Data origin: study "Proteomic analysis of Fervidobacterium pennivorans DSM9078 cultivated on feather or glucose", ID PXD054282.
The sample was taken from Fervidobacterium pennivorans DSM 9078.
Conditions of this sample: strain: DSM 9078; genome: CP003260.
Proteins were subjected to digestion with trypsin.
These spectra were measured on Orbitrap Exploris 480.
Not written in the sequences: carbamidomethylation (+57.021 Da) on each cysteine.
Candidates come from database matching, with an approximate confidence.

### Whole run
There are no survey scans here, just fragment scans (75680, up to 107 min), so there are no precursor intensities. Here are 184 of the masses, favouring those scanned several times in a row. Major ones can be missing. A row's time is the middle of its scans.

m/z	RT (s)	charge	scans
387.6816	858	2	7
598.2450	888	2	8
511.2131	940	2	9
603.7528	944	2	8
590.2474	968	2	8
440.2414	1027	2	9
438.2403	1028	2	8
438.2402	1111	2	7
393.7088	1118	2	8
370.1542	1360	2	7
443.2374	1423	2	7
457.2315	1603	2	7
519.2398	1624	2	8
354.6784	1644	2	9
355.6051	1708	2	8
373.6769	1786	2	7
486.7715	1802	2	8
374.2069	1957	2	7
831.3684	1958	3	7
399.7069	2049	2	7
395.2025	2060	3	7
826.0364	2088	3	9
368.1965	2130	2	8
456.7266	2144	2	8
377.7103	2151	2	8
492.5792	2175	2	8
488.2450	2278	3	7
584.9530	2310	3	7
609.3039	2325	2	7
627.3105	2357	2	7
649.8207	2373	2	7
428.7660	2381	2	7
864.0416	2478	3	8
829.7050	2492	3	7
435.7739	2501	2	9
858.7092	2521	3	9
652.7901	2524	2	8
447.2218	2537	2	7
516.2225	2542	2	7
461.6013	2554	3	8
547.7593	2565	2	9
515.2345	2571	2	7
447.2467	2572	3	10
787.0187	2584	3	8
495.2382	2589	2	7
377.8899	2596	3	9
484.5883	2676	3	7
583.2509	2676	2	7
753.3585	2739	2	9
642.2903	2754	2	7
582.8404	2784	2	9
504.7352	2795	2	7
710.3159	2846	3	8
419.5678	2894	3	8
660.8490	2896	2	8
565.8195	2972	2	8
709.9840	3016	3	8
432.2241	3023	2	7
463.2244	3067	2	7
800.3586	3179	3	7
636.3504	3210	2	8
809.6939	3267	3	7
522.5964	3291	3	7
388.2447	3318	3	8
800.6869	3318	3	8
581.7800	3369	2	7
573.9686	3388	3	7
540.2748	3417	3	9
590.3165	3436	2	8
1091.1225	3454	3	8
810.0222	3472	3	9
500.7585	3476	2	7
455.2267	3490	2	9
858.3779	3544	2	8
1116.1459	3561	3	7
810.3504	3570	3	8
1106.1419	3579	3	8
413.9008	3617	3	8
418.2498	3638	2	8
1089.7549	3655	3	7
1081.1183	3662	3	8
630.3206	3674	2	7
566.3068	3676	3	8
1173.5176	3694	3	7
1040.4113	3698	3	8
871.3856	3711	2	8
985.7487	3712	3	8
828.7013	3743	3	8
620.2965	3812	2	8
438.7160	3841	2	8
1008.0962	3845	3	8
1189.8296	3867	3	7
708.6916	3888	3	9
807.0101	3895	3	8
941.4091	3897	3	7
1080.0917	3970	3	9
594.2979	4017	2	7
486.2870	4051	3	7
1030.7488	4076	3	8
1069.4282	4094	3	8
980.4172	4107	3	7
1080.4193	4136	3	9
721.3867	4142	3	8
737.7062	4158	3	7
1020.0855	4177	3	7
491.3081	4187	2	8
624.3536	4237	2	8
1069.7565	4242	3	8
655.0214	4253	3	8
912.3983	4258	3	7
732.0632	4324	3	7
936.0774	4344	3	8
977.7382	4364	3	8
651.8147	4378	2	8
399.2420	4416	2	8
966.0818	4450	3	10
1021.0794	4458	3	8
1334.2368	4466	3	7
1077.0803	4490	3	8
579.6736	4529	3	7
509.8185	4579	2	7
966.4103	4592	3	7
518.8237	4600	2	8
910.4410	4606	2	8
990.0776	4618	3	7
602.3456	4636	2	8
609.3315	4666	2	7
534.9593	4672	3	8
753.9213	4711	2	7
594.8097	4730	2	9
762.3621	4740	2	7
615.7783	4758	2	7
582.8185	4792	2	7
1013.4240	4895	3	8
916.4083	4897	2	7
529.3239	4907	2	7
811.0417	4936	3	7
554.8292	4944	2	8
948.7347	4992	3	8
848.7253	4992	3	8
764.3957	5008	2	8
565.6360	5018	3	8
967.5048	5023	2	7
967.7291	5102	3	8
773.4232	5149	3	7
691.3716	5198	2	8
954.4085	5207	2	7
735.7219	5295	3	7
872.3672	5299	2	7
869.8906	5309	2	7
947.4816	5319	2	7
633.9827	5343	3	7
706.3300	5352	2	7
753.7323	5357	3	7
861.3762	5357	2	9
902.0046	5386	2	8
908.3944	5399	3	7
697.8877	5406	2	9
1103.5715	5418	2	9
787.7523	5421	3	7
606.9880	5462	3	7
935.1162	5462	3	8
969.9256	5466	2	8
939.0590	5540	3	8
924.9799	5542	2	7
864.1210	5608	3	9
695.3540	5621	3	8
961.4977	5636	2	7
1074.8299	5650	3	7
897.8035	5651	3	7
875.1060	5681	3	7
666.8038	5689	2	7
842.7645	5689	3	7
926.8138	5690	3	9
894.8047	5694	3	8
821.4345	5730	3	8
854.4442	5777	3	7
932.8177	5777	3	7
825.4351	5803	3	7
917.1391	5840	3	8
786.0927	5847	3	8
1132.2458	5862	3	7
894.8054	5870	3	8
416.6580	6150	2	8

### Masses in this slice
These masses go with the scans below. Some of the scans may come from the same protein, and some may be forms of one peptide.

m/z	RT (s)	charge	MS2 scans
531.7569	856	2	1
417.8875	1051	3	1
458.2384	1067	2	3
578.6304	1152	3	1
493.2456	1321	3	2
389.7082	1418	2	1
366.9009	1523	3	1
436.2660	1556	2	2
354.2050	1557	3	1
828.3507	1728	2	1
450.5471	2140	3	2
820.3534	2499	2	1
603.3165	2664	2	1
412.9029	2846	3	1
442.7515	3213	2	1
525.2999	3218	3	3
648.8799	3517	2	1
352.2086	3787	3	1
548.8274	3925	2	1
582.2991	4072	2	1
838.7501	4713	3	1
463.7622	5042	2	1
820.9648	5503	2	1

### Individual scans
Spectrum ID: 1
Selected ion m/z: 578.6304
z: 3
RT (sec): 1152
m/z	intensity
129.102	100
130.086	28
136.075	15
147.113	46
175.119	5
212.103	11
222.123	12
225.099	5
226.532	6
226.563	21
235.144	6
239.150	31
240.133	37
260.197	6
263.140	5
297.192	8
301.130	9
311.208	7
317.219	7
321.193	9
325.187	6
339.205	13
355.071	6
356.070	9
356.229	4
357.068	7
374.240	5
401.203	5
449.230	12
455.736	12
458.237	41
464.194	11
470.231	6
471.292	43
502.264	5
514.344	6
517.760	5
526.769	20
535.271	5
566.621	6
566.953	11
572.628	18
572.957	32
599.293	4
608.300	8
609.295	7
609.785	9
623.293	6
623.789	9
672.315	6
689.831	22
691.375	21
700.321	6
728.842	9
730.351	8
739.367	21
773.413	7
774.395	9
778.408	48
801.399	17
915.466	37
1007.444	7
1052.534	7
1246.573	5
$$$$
Sequences that fit:
1) QKVYYHHSGYPGGLK [0.99]
Labelled peaks: [(129.102, "y1-H2O"), (130.086, "y1-NH3"), (136.075, "immonium Y"), (147.113, "y1"), (212.103, "internal PGG"), (225.099, "internal HS"), (235.144, "internal VY-CO"), (239.150, "b2-H2O"), (240.133, "b2-NH3"), (260.197, "y2"), (263.140, "internal VY"), (301.130, "internal YH"), (317.219, "y3"), (325.187, "internal PGGL"), (339.205, "b3-NH3"), (356.229, "b3"), (374.240, "y4"), (401.203, "b6-H2O^2+"), (449.230, "y9-H2O^2+"), (458.237, "y9^2+"), (464.194, "internal YYH"), (470.231, "b7-NH3^2+"), (471.292, "y5"), (502.264, "b4-NH3"), (517.760, "y10-H2O^2+"), (526.769, "y10^2+"), (572.628, "prec-H2O^3+"), (572.957, "prec-NH3^3+"), (599.293, "y11-H2O^2+"), (608.300, "y11^2+"), (623.293, "b10-H2O^2+"), (623.789, "b10-NH3^2+"), (672.315, "b11-NH3^2+"), (689.831, "y12^2+"), (691.375, "y7"), (728.842, "b13-H2O^2+"), (739.367, "y13^2+"), (778.408, "y8"), (801.399, "b6-H2O"), (915.466, "y9"), (1052.534, "y10"), (1246.573, "b10-NH3")]

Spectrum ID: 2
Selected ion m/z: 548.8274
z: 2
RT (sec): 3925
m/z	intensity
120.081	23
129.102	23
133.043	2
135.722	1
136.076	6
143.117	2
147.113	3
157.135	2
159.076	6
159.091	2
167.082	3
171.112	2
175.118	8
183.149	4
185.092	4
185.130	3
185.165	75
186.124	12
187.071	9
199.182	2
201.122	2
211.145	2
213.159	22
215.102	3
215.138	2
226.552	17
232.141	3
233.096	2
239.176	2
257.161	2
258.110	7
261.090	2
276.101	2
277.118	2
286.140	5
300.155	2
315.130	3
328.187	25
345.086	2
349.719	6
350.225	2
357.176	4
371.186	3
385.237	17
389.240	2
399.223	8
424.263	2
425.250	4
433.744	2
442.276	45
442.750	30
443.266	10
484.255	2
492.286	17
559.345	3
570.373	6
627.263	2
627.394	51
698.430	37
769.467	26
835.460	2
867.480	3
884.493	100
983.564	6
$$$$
Sequences that fit:
1) LVDAAGKPLGR [0.99]
Labelled peaks: [(143.117, "internal LG-CO"), (159.076, "internal DA-CO"), (171.112, "internal LG"), (175.118, "y1"), (183.149, "internal PL-CO"), (185.165, "a2"), (186.124, "internal GK"), (187.071, "internal DA"), (211.145, "internal PL"), (213.159, "b2"), (215.102, "internal VD"), (232.141, "y2"), (257.161, "internal AGK"), (258.110, "internal DAA"), (286.140, "internal VDA"), (315.130, "internal DAAG"), (328.187, "b3"), (349.719, "y7^2+"), (357.176, "internal VDAA"), (385.237, "y8^2+"), (399.223, "b4"), (424.263, "y4-H2O"), (425.250, "y4-NH3"), (433.744, "y9-H2O^2+"), (442.276, "y4"), (442.750, "y9^2+"), (492.286, "y10^2+"), (570.373, "y5"), (627.394, "y6"), (698.430, "y7"), (769.467, "y8"), (884.493, "y9"), (983.564, "y10")]

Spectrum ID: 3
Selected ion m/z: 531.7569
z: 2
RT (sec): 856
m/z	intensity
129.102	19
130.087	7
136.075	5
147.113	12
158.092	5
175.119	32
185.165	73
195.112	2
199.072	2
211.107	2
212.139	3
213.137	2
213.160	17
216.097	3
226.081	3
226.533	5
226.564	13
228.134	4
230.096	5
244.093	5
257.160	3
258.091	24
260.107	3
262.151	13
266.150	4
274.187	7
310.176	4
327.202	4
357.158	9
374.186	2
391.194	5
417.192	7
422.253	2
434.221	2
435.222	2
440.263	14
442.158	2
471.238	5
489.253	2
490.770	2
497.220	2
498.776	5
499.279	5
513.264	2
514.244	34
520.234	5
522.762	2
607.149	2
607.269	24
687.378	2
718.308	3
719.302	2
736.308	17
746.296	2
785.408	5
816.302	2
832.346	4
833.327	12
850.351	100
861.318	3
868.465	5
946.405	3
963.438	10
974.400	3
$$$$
Sequences that fit:
1) VINESEESR [0.99]
Labelled peaks: [(158.092, "y1-NH3"), (175.119, "y1"), (185.165, "a2"), (213.160, "b2"), (216.097, "internal NE-CO"), (226.081, "internal NE-H2O"), (228.134, "internal IN"), (244.093, "internal NE"), (262.151, "y2"), (310.176, "b3-NH3"), (327.202, "b3"), (391.194, "y3"), (520.234, "y4"), (607.269, "y5"), (718.308, "y6-H2O"), (736.308, "y6"), (832.346, "y7-H2O"), (833.327, "y7-NH3"), (850.351, "y7"), (946.405, "y8-NH3"), (963.438, "y8")]

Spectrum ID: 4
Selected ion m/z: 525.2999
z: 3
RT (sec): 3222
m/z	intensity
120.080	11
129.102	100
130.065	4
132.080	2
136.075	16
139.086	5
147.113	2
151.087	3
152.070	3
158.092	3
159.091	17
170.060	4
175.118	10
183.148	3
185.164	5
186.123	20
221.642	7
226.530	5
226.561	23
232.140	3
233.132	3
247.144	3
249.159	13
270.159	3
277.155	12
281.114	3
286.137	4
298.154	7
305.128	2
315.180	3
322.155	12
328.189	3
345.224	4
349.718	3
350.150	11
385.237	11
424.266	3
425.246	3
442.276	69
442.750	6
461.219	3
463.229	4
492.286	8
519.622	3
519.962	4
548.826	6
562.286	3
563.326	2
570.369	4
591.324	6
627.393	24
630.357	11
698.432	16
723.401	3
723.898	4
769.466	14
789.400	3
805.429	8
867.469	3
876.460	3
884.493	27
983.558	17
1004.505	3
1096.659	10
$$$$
Against scan 2, this peptide measures about 477.24 Da heavier. The peaks in common include scan 2's y7, y7^2+, y8, y8^2+, y9, y9^2+, y10 and y10^2+. Shifted by that mass: scan 2's b3 to 805.429 (b6 here), b4 to 876.460 (b7 here).
Sequences that fit:
1) KWYLVDAAGKPLGR [0.99]
Labelled peaks: [(136.075, "immonium Y"), (158.092, "b2^2+"), (159.091, "immonium W"), (175.118, "y1"), (186.123, "internal GK"), (221.642, "y4^2+"), (232.140, "y2"), (249.159, "internal YL-CO"), (277.155, "internal YL"), (286.137, "internal VDA"), (298.154, "b2-NH3"), (315.180, "b2"), (322.155, "internal WY-CO"), (345.224, "y3"), (349.718, "y7^2+"), (350.150, "internal WY"), (385.237, "y8^2+"), (424.266, "y4-H2O"), (425.246, "y4-NH3"), (442.276, "y4"), (442.750, "y9^2+"), (461.219, "b3-NH3"), (463.229, "internal WYL"), (492.286, "y10^2+"), (519.622, "prec-NH3^3+"), (548.826, "y11^2+"), (570.369, "y5"), (591.324, "b4"), (627.393, "y6"), (630.357, "y12^2+"), (698.432, "y7"), (723.401, "y13^2+"), (723.898, "y13^2+ isotope"), (769.466, "y8"), (805.429, "b6"), (867.469, "y9-NH3"), (876.460, "b7"), (884.493, "y9"), (983.558, "y10")]

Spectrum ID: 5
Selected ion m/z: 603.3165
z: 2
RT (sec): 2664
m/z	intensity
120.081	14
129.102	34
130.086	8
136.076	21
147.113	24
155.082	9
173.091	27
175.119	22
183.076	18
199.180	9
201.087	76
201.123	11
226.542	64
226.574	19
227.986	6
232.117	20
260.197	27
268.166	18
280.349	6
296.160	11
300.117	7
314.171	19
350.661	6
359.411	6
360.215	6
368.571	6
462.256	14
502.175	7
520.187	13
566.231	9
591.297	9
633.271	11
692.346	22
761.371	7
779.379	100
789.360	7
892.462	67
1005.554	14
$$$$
Sequences that fit:
1) EAILSTESDIK [0.99]
Labelled peaks: [(129.102, "y1-H2O"), (130.086, "y1-NH3"), (147.113, "y1"), (173.091, "a2"), (183.076, "b2-H2O"), (201.087, "b2"), (201.123, "internal LS"), (260.197, "y2"), (296.160, "b3-H2O"), (314.171, "b3"), (462.256, "y4"), (591.297, "y5"), (692.346, "y6"), (761.371, "y7-H2O"), (779.379, "y7"), (892.462, "y8"), (1005.554, "y9")]

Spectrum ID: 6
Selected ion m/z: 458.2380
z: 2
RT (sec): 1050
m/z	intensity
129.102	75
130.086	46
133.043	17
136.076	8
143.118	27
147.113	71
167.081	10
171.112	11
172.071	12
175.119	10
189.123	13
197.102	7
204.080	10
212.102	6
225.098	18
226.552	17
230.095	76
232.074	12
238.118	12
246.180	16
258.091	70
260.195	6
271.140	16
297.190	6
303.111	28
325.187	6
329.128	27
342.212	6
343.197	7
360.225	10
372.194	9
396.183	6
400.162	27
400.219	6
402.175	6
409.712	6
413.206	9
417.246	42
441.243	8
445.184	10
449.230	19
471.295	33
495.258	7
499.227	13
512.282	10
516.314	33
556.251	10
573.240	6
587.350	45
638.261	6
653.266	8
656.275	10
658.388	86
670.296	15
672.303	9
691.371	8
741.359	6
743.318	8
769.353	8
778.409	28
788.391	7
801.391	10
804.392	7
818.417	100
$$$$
Against scan 1, this peptide measures about 818.41 Da lighter. The peaks in common include that scan's y1, y2, y5, y7 and y8.
Sequences that fit:
1) HSGYPGGLK [0.95]
Labelled peaks: [(129.102, "y1-H2O"), (130.086, "y1-NH3"), (136.076, "immonium Y"), (147.113, "y1"), (197.102, "a2"), (212.102, "internal PGG"), (225.098, "b2"), (260.195, "y2"), (325.187, "internal PGGL"), (445.184, "b4"), (449.230, "prec-H2O^2+"), (471.295, "y5"), (638.261, "b7-H2O"), (656.275, "b7"), (691.371, "y7"), (769.353, "b8"), (778.409, "y8")]

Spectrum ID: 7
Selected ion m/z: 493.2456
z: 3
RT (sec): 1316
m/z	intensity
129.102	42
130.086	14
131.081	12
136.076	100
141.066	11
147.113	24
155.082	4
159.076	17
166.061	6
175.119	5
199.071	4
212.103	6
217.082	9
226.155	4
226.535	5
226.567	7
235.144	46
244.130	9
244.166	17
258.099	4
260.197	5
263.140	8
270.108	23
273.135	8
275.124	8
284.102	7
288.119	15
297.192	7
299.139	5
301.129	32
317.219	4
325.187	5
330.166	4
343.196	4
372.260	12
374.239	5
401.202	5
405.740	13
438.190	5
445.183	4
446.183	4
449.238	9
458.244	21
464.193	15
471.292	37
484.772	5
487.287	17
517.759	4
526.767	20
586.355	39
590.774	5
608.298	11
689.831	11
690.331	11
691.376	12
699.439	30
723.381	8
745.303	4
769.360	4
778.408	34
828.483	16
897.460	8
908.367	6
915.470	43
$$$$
Relative to scan 1, this peptide measures about 256.15 Da lighter. Recurring here: scan 1's y5, y7, y8, y9, y9^2+, y10^2+, y11^2+ and y12^2+.
Sequences that fit:
1) VYYHHSGYPGGLK [0.99]
Labelled peaks: [(129.102, "y1-H2O"), (130.086, "y1-NH3"), (136.076, "immonium Y"), (147.113, "y1"), (155.082, "internal PG"), (212.103, "internal PGG"), (235.144, "a2"), (260.197, "y2"), (263.140, "b2"), (273.135, "internal YH-CO"), (275.124, "internal HH"), (301.129, "internal YH"), (317.219, "y3"), (325.187, "internal PGGL"), (374.239, "y4"), (438.190, "internal YHH"), (445.183, "internal HSGY"), (449.238, "y9-H2O^2+"), (458.244, "y9^2+"), (464.193, "internal YYH"), (471.292, "y5"), (517.759, "y10-H2O^2+"), (526.767, "y10^2+"), (608.298, "y11^2+"), (689.831, "y12^2+"), (690.331, "y12^2+ isotope"), (691.376, "y7"), (778.408, "y8"), (897.460, "y9-H2O"), (915.470, "y9")]

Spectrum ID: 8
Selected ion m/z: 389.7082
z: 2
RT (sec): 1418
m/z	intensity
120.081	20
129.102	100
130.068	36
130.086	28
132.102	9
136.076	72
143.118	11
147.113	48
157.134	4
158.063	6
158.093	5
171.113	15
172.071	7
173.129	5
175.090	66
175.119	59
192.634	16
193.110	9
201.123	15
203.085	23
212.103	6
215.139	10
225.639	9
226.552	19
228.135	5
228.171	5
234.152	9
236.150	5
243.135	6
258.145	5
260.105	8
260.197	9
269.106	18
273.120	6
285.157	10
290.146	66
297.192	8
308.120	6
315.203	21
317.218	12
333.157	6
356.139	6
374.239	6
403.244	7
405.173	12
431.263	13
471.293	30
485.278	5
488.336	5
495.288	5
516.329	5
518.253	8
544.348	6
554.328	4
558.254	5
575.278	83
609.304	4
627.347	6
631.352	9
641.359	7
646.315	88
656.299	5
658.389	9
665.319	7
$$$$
Against scan 6, this peptide measures about 137.06 Da lighter. Shared peaks include scan 6's y1, y2 and y5.
Sequences that fit:
1) SGYPGGLK [0.99]
Labelled peaks: [(129.102, "y1-H2O"), (130.086, "y1-NH3"), (136.076, "immonium Y"), (147.113, "y1"), (236.150, "y5^2+"), (260.197, "y2"), (317.218, "y3"), (374.239, "y4"), (405.173, "b4"), (471.293, "y5")]

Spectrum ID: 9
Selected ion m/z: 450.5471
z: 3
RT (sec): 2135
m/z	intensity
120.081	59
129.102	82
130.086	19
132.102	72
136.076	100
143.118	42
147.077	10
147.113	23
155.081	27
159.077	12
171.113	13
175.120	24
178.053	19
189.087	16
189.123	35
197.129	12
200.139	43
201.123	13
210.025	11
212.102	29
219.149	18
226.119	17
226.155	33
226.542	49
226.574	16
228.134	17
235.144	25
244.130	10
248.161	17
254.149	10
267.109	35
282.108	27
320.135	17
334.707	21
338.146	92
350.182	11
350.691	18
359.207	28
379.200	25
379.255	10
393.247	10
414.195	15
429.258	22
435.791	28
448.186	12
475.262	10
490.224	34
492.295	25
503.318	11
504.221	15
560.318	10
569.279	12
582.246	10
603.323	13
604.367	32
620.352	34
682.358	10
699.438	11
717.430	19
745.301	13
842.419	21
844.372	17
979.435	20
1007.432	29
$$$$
Sequences that fit:
1) VYYHHSGYPGGL [0.70]
2) none of these [0.30]
Labelled peaks: [(132.102, "y1"), (136.076, "immonium Y"), (171.113, "y2-H2O"), (189.123, "y2"), (228.134, "y3-H2O"), (235.144, "a2"), (504.221, "b8^2+"), (844.372, "b7"), (979.435, "a8"), (1007.432, "b8")]

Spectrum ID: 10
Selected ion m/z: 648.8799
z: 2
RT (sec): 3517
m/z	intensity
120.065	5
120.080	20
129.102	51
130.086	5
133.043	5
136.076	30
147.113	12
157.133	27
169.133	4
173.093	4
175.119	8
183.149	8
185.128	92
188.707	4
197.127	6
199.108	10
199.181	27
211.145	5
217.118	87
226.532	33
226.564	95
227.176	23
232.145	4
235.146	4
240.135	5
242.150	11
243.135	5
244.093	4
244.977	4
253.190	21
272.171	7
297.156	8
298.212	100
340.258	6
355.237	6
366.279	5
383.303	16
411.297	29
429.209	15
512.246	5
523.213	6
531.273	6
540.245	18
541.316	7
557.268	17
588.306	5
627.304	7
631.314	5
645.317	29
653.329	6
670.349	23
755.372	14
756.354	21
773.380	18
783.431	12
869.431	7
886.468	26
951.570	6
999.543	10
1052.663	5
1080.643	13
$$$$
Sequences that fit:
1) IALLLQGKNEPT [0.99]
Labelled peaks: [(120.065, "y1"), (157.133, "a2"), (185.128, "b2"), (199.108, "y2-H2O"), (199.181, "internal LL-CO"), (217.118, "y2"), (227.176, "internal LL"), (242.150, "internal LQ"), (244.093, "internal NE"), (298.212, "b3"), (340.258, "internal LLL"), (383.303, "a4"), (411.297, "b4"), (429.209, "internal GKNE"), (588.306, "y5"), (627.304, "y6-H2O"), (645.317, "y6"), (755.372, "y7-H2O"), (756.354, "y7-NH3"), (773.380, "y7"), (869.431, "y8-NH3"), (886.468, "y8"), (999.543, "y9"), (1080.643, "b10")]

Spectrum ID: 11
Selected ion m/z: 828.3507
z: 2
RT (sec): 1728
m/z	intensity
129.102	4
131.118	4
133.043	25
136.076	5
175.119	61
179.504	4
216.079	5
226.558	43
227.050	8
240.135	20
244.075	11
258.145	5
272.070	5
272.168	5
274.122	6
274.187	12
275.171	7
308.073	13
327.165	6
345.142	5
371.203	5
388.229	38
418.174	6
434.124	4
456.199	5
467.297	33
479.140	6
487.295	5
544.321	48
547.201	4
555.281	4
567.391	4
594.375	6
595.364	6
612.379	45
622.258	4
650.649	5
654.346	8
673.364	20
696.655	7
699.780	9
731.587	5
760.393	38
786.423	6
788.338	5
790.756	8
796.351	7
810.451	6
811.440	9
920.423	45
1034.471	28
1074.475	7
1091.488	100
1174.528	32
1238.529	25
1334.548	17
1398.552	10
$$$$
Sequences that fit:
1) GSLCM[+15.9949]GNCSEGVNVR [0.99]
Labelled peaks: [(133.043, "immonium C(cam)"), (175.119, "y1"), (240.135, "b3-H2O"), (258.145, "b3"), (274.122, "internal LC"), (274.187, "y2"), (308.073, "internal CM[+15.9949]"), (371.203, "y3-NH3"), (388.229, "y3"), (418.174, "b4"), (479.140, "internal CM[+15.9949]GN"), (487.295, "y4"), (544.321, "y5"), (547.201, "b5-H2O"), (673.364, "y6"), (699.780, "y12^2+"), (760.393, "y7"), (796.351, "prec-CH4SO^2+"), (920.423, "y8"), (1034.471, "y9"), (1091.488, "y10"), (1174.528, "y11-CH4SO"), (1238.529, "y11"), (1334.548, "y12-CH4SO"), (1398.552, "y12")]

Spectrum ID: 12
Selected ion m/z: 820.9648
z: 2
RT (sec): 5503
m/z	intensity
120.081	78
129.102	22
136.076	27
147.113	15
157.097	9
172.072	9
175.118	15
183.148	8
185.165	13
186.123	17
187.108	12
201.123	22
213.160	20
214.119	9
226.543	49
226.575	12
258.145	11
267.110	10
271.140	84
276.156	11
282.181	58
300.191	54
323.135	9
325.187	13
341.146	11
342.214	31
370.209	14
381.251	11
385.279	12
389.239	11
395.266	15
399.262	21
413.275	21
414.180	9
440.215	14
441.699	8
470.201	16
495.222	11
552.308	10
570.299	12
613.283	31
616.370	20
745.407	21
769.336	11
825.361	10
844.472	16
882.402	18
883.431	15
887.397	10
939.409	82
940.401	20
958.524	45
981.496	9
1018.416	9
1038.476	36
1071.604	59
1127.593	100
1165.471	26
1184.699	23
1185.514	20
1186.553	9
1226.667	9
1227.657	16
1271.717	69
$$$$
Sequences that fit:
1) VGNVSLLNVENLIEK [0.99]
Labelled peaks: [(129.102, "a2"), (147.113, "y1"), (157.097, "b2"), (258.145, "y2-H2O"), (271.140, "b3"), (276.156, "y2"), (342.214, "a4"), (370.209, "b4"), (389.239, "y3"), (440.215, "b5-NH3"), (552.308, "b6-H2O"), (616.370, "y5"), (745.407, "y6"), (844.472, "y7"), (958.524, "y8"), (1071.604, "y9"), (1184.699, "y10"), (1271.717, "y11")]
Probably mixed in: ISVLVPENVAEELVK (2+), giving b2 201.123, b3 300.191, b4 413.275, y10 1127.593, y11 1226.667

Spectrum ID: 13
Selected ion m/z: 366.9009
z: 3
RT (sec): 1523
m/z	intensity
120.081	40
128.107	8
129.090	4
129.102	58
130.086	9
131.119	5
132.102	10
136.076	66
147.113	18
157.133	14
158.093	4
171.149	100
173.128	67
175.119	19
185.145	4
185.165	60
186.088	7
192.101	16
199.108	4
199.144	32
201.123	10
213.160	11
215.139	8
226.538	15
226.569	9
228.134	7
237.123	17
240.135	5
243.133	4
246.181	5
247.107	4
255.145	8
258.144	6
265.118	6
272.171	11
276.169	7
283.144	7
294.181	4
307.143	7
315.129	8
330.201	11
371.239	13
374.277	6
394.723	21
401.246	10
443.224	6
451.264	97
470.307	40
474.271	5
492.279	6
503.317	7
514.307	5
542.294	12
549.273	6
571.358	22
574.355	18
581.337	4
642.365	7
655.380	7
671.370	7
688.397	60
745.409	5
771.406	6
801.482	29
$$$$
Sequences that fit:
1) VVVINAEKVK [0.99]
Labelled peaks: [(129.102, "y1-H2O"), (130.086, "y1-NH3"), (147.113, "y1"), (171.149, "a2"), (199.144, "b2"), (246.181, "y2"), (315.129, "internal NAE"), (374.277, "y3"), (401.246, "y7^2+"), (443.224, "internal NAEK"), (503.317, "y4"), (574.355, "y5"), (671.370, "y6-NH3"), (688.397, "y6"), (801.482, "y7")]

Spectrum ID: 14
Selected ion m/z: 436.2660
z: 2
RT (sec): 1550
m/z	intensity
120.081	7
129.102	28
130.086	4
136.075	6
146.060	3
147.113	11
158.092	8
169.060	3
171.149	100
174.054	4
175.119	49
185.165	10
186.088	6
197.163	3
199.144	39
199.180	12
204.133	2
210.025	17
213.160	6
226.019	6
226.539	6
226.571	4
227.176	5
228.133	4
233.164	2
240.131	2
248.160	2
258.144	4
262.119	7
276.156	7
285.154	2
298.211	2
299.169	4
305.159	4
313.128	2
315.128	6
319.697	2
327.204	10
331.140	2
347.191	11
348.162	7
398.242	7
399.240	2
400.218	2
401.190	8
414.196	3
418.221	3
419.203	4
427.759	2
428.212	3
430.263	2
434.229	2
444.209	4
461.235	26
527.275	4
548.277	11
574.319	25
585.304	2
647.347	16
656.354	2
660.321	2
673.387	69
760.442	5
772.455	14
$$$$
Compared with scan 13, the neutral mass is about 227.16 Da lighter. The peaks in common include scan 13's b2 and y1. Shifted by that mass: that scan's y4 to 276.156 (y2 here), y5 to 347.191 (y3 here), y6 to 461.235 (y4 here), y7 to 574.319 (y5 here).
Sequences that fit:
1) VVVINAEK [0.99]
Labelled peaks: [(129.102, "y1-H2O"), (130.086, "y1-NH3"), (147.113, "y1"), (158.092, "internal NA-CO"), (171.149, "a2"), (185.165, "internal VI-CO"), (186.088, "internal NA"), (199.144, "b2"), (213.160, "internal VI"), (228.133, "internal IN"), (258.144, "y2-H2O"), (276.156, "y2"), (298.211, "b3"), (299.169, "internal INA"), (315.128, "internal NAE"), (327.204, "internal VIN"), (347.191, "y3"), (398.242, "internal VINA"), (428.212, "internal INAE"), (444.209, "y4-NH3"), (461.235, "y4"), (574.319, "y5"), (656.354, "y6-NH3"), (673.387, "y6"), (772.455, "y7")]

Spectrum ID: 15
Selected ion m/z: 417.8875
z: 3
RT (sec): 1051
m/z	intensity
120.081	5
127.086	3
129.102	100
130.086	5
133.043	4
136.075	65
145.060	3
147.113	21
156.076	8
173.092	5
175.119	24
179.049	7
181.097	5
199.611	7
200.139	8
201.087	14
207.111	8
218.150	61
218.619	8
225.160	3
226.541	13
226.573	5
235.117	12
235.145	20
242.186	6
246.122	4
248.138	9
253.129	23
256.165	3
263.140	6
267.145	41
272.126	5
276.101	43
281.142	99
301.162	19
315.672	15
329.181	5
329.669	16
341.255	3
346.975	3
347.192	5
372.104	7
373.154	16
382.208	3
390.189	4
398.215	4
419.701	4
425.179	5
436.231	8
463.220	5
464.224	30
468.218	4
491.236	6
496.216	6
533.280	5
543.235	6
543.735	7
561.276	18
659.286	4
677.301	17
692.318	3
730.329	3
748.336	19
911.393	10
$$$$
Sequences that fit:
1) LKVYAGETHPH [0.99]
Labelled peaks: [(136.075, "immonium Y"), (156.076, "y1"), (225.160, "b2-NH3"), (235.117, "y2-H2O"), (242.186, "b2"), (246.122, "y4^2+"), (253.129, "y2"), (341.255, "b3"), (390.189, "y3"), (425.179, "internal GETH"), (491.236, "y4"), (561.276, "y10-NH3^2+"), (659.286, "y6-H2O"), (677.301, "y6"), (730.329, "y7-H2O"), (748.336, "y7"), (911.393, "y8")]

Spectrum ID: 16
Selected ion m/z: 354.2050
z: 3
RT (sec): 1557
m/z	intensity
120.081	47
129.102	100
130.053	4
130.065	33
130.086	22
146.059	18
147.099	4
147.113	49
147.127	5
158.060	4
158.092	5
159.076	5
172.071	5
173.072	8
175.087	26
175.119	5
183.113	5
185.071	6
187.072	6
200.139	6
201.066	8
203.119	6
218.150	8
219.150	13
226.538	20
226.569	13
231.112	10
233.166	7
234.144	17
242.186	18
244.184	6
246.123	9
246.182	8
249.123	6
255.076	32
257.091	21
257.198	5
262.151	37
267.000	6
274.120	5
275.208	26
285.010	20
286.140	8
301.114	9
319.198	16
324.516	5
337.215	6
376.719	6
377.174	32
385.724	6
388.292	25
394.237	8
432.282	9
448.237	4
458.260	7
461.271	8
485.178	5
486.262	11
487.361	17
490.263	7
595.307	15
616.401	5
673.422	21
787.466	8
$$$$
Sequences that fit:
1) LKESLIDSR [0.90]
Labelled peaks: [(158.092, "y1-NH3"), (175.119, "y1"), (242.186, "b2"), (262.151, "y2"), (377.174, "y3"), (458.260, "b4"), (490.263, "y4")]

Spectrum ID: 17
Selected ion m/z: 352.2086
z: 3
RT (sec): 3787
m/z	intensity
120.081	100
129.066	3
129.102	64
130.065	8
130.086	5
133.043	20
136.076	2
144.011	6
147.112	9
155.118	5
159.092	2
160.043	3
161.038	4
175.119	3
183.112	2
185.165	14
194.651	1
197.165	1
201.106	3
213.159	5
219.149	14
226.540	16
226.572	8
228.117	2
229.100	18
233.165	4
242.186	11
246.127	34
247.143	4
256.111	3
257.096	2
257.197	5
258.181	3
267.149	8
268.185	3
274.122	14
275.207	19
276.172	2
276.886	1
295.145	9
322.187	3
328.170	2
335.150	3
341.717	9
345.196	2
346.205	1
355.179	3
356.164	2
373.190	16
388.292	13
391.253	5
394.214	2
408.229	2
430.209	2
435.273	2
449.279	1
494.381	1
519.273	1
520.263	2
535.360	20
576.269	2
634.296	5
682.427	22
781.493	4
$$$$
Sequences that fit:
1) CLVFFLKK [0.99]
Labelled peaks: [(120.081, "immonium F"), (129.102, "y1-H2O"), (130.086, "y1-NH3"), (133.043, "a1"), (147.112, "y1"), (185.165, "internal LV-CO"), (194.651, "y3^2+"), (213.159, "internal LV"), (219.149, "internal VF-CO"), (242.186, "internal LK"), (246.127, "a2"), (247.143, "internal VF"), (256.111, "b2-H2O"), (257.197, "y2-H2O"), (258.181, "y2-NH3"), (267.149, "internal FF-CO"), (268.185, "y4^2+"), (274.122, "b2"), (275.207, "y2"), (295.145, "internal FF"), (341.717, "y5^2+"), (345.196, "a3"), (346.205, "prec-H2O^3+"), (355.179, "b3-H2O"), (373.190, "b3"), (388.292, "y3"), (391.253, "y6^2+"), (394.214, "internal VFF"), (408.229, "internal FFL"), (520.263, "b4"), (535.360, "y4"), (682.427, "y5"), (781.493, "y6")]

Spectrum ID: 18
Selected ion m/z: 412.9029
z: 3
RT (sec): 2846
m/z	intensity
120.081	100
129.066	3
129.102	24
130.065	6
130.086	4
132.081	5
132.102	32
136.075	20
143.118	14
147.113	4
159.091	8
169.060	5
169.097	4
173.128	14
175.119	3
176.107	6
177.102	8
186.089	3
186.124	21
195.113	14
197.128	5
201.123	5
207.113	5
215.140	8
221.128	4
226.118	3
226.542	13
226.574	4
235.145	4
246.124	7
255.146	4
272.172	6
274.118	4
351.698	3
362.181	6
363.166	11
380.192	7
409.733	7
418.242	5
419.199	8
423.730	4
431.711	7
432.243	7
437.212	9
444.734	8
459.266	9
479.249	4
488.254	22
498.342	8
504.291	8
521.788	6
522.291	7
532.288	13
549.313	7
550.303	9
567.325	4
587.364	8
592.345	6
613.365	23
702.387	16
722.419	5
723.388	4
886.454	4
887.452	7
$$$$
Sequences that fit: unknown

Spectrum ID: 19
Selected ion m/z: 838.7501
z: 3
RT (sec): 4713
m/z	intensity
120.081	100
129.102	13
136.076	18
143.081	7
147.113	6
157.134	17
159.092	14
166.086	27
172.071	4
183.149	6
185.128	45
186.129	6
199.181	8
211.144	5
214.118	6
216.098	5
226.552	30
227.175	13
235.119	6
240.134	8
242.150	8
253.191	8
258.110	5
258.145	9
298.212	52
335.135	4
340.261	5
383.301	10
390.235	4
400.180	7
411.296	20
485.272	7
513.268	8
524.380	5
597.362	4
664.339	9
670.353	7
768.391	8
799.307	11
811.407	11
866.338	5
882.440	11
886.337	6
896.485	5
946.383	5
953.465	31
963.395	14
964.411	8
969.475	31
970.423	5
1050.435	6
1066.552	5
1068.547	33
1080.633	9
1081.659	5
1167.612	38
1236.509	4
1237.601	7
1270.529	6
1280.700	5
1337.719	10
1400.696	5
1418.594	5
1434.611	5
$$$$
Relative to scan 10, this peptide measures about 1217.48 Da heavier. Shared peaks include that scan's b2, b3, b4 and b10. Moved by the same mass: that scan's y2 to 1434.611 (y12 here).
Sequences that fit:
1) IALLLQGKNEPTWSPHYDNGNF [0.90]
Labelled peaks: [(120.081, "immonium F"), (136.076, "immonium Y"), (157.134, "a2"), (159.092, "immonium W"), (166.086, "y1"), (172.071, "internal NG"), (185.128, "b2"), (199.181, "internal LL-CO"), (227.175, "internal LL"), (235.119, "internal PH"), (242.150, "internal LQ"), (298.212, "b3"), (340.261, "internal LLL"), (383.301, "a4"), (411.296, "b4"), (524.380, "b5"), (866.338, "y7"), (963.395, "y8"), (1050.435, "y9"), (1080.633, "b10"), (1236.509, "y10"), (1434.611, "y12")]

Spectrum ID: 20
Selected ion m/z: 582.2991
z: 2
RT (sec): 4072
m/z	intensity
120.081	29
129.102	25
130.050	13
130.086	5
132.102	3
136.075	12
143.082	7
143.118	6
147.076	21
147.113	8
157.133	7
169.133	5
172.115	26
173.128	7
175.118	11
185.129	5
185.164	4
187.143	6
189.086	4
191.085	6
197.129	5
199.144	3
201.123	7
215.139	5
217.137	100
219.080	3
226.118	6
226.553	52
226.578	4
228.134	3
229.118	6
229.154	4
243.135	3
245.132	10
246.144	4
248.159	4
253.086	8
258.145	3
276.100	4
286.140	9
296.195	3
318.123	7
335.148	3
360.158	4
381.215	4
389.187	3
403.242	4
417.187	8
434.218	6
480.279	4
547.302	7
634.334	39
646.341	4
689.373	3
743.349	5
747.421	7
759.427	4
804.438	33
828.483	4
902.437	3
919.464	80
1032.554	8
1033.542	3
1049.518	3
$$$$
Sequences that fit:
1) MIDGISLVCR [0.99]
Labelled peaks: [(173.128, "internal IS-CO"), (175.118, "y1"), (201.123, "internal IS"), (217.137, "a2"), (229.118, "internal ID"), (245.132, "b2"), (258.145, "internal GIS"), (286.140, "internal IDG"), (318.123, "y2-NH3"), (335.148, "y2"), (360.158, "b3"), (434.218, "y3"), (547.302, "y4"), (634.334, "y5"), (747.421, "y6"), (804.438, "y7"), (902.437, "y8-NH3"), (919.464, "y8"), (1032.554, "y9")]

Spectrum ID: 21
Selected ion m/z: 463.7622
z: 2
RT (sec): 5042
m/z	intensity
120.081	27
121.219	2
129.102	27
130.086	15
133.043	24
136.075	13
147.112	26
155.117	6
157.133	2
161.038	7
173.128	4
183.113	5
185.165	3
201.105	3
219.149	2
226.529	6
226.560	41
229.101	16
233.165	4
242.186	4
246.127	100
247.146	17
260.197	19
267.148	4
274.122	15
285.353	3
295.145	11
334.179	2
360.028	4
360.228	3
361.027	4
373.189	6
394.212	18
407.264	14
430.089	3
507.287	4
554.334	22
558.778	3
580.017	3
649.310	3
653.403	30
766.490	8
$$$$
Compared with scan 17, the neutral mass is about 128.09 Da lighter. The peaks in common include that scan's b2, b3 and y1. Shifted by that mass: scan 17's y3 to 260.197 (y2 here), y4 to 407.264 (y3 here), y5 to 554.334 (y4 here), y6 to 653.403 (y5 here).
Sequences that fit:
1) CLVFFLK [0.99]
Labelled peaks: [(120.081, "immonium F"), (129.102, "y1-H2O"), (130.086, "y1-NH3"), (133.043, "a1"), (147.112, "y1"), (219.149, "internal VF-CO"), (242.186, "y2-H2O"), (246.127, "a2"), (247.146, "internal VF"), (260.197, "y2"), (267.148, "internal FF-CO"), (274.122, "b2"), (295.145, "internal FF"), (360.228, "internal LVF"), (373.189, "b3"), (394.212, "internal VFF"), (407.264, "y3"), (554.334, "y4"), (649.310, "b5-H2O"), (653.403, "y5"), (766.490, "y6")]

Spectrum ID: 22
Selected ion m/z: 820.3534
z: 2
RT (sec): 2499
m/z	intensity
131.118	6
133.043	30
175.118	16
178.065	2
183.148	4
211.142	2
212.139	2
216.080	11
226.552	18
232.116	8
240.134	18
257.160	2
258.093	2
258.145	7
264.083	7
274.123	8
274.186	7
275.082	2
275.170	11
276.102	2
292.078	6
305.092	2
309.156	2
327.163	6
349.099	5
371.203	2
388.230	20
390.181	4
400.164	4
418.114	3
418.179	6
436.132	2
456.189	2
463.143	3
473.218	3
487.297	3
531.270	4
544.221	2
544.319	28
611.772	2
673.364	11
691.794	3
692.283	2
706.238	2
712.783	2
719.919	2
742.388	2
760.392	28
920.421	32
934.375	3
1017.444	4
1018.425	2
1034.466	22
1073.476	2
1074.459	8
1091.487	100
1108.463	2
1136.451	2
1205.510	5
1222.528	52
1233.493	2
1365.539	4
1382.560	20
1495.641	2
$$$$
Relative to scan 11, this peptide measures about 15.99 Da lighter. The peaks in common include scan 11's y3, y4, y5, y6, y7, y8, y9 and y10. Moved by the same mass: scan 11's y11 to 1222.528, y12 to 1382.560.
Sequences that fit:
1) GSLCMGNCSEGVNVR [0.99]
Labelled peaks: [(133.043, "immonium C(cam)"), (175.118, "y1"), (240.134, "b3-H2O"), (257.160, "y2-NH3"), (258.145, "b3"), (264.083, "internal CM-CO"), (274.123, "internal LC"), (274.186, "y2"), (275.082, "internal NC"), (292.078, "internal CM"), (349.099, "internal CMG"), (371.203, "y3-NH3"), (388.230, "y3"), (390.181, "a4"), (400.164, "b4-H2O"), (418.179, "b4"), (463.143, "internal CMGN"), (487.297, "y4"), (544.319, "y5"), (611.772, "y11^2+"), (673.364, "y6"), (742.388, "y7-H2O"), (760.392, "y7"), (920.421, "y8"), (1017.444, "y9-NH3"), (1034.466, "y9"), (1073.476, "y10-H2O"), (1074.459, "y10-NH3"), (1091.487, "y10"), (1205.510, "y11-NH3"), (1222.528, "y11"), (1365.539, "y12-NH3"), (1382.560, "y12"), (1495.641, "y13")]

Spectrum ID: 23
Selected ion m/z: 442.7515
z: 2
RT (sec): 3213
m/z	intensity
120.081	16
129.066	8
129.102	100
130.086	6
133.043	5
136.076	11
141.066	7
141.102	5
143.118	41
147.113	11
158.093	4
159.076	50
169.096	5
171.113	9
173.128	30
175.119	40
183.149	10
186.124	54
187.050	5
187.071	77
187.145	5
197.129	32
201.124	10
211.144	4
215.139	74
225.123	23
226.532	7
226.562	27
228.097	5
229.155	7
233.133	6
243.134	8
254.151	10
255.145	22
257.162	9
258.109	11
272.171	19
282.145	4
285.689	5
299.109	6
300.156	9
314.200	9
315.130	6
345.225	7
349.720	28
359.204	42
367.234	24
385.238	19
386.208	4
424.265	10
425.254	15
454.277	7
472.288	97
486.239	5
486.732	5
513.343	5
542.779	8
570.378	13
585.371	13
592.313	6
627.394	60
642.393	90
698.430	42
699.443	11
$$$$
Against scan 2, this peptide measures about 212.15 Da lighter. Shared peaks include scan 2's y1, y5, y6, y7, y7^2+ and y8^2+. Shifted by that mass: that scan's b4 to 187.071 (b2 here).
Sequences that fit:
1) DAAGKPLGR [0.99]
Labelled peaks: [(158.093, "y1-NH3"), (159.076, "a2"), (175.119, "y1"), (187.071, "b2"), (257.162, "internal AGK"), (258.109, "b3"), (285.689, "y5^2+"), (314.200, "y6^2+"), (315.130, "b4"), (345.225, "y3"), (349.720, "y7^2+"), (385.238, "y8^2+"), (424.265, "y4-H2O"), (425.254, "y4-NH3"), (570.378, "y5"), (627.394, "y6"), (698.430, "y7")]

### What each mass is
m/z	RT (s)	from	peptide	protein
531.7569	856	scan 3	VINESEESR	NADH:ubiquinone oxidoreductase 24 kD subunit (H9UBS7)
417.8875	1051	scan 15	LKVYAGETHPH	rplM
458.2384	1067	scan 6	HSGYPGGLK	rplM
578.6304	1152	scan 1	QKVYYHHSGYPGGLK	rplM
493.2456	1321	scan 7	VYYHHSGYPGGLK	rplM
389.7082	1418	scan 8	SGYPGGLK	rplM
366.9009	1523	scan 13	VVVINAEKVK	rplM
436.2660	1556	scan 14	VVVINAEK	rplM
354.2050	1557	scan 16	LKESLIDSR	NADH:ubiquinone oxidoreductase 24 kD subunit (H9UBS7)
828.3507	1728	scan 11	GSLCM[+15.9949]GNCSEGVNVR	NADH:ubiquinone oxidoreductase 24 kD subunit (H9UBS7)
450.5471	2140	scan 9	VYYHHSGYPGGL (uncertain)	rplM, if the peptide is right
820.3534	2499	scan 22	GSLCMGNCSEGVNVR	NADH:ubiquinone oxidoreductase 24 kD subunit (H9UBS7)
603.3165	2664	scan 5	EAILSTESDIK	Uncharacterized protein (H9UDY7)
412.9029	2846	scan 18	no label	-
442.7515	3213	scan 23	DAAGKPLGR	rplM
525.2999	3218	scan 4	KWYLVDAAGKPLGR	rplM
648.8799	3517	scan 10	IALLLQGKNEPT	rplM
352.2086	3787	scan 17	CLVFFLKK	Uncharacterized protein (H9UDY7)
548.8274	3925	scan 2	LVDAAGKPLGR	rplM
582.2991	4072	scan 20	MIDGISLVCR	Uncharacterized protein (H9UDY7)
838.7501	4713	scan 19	IALLLQGKNEPTWSPHYDNGNF	rplM
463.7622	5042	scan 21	CLVFFLK	Uncharacterized protein (H9UDY7)
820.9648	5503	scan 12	VGNVSLLNVENLIEK	NADH:ubiquinone oxidoreductase 24 kD subunit (H9UBS7)

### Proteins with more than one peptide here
- Scans 1, 2, 4, 6, 7, 8, 10, 13, 14, 15, 19 and 23: 12 peptides of Large ribosomal subunit protein uL13 (rplM, H9U9R4). These scans cover residues 19-32, 37-68, 76-90 and 127-137 of its 148 residues. Scan 9 may belong here too.
- Scans 3, 11, 12, 16 and 22: 4 peptides of NADH:ubiquinone oxidoreductase 24 kD subunit (Ferpe_0856, H9UBS7). These scans cover residues 33-41, 46-60, 66-80 and 87-95 of its 95 residues.
- Scans 5, 17, 20 and 21: 4 peptides of Uncharacterized protein (Ferpe_1672, H9UDY7). These scans cover residues 103-110, 242-251 and 257-267 of its 306 residues.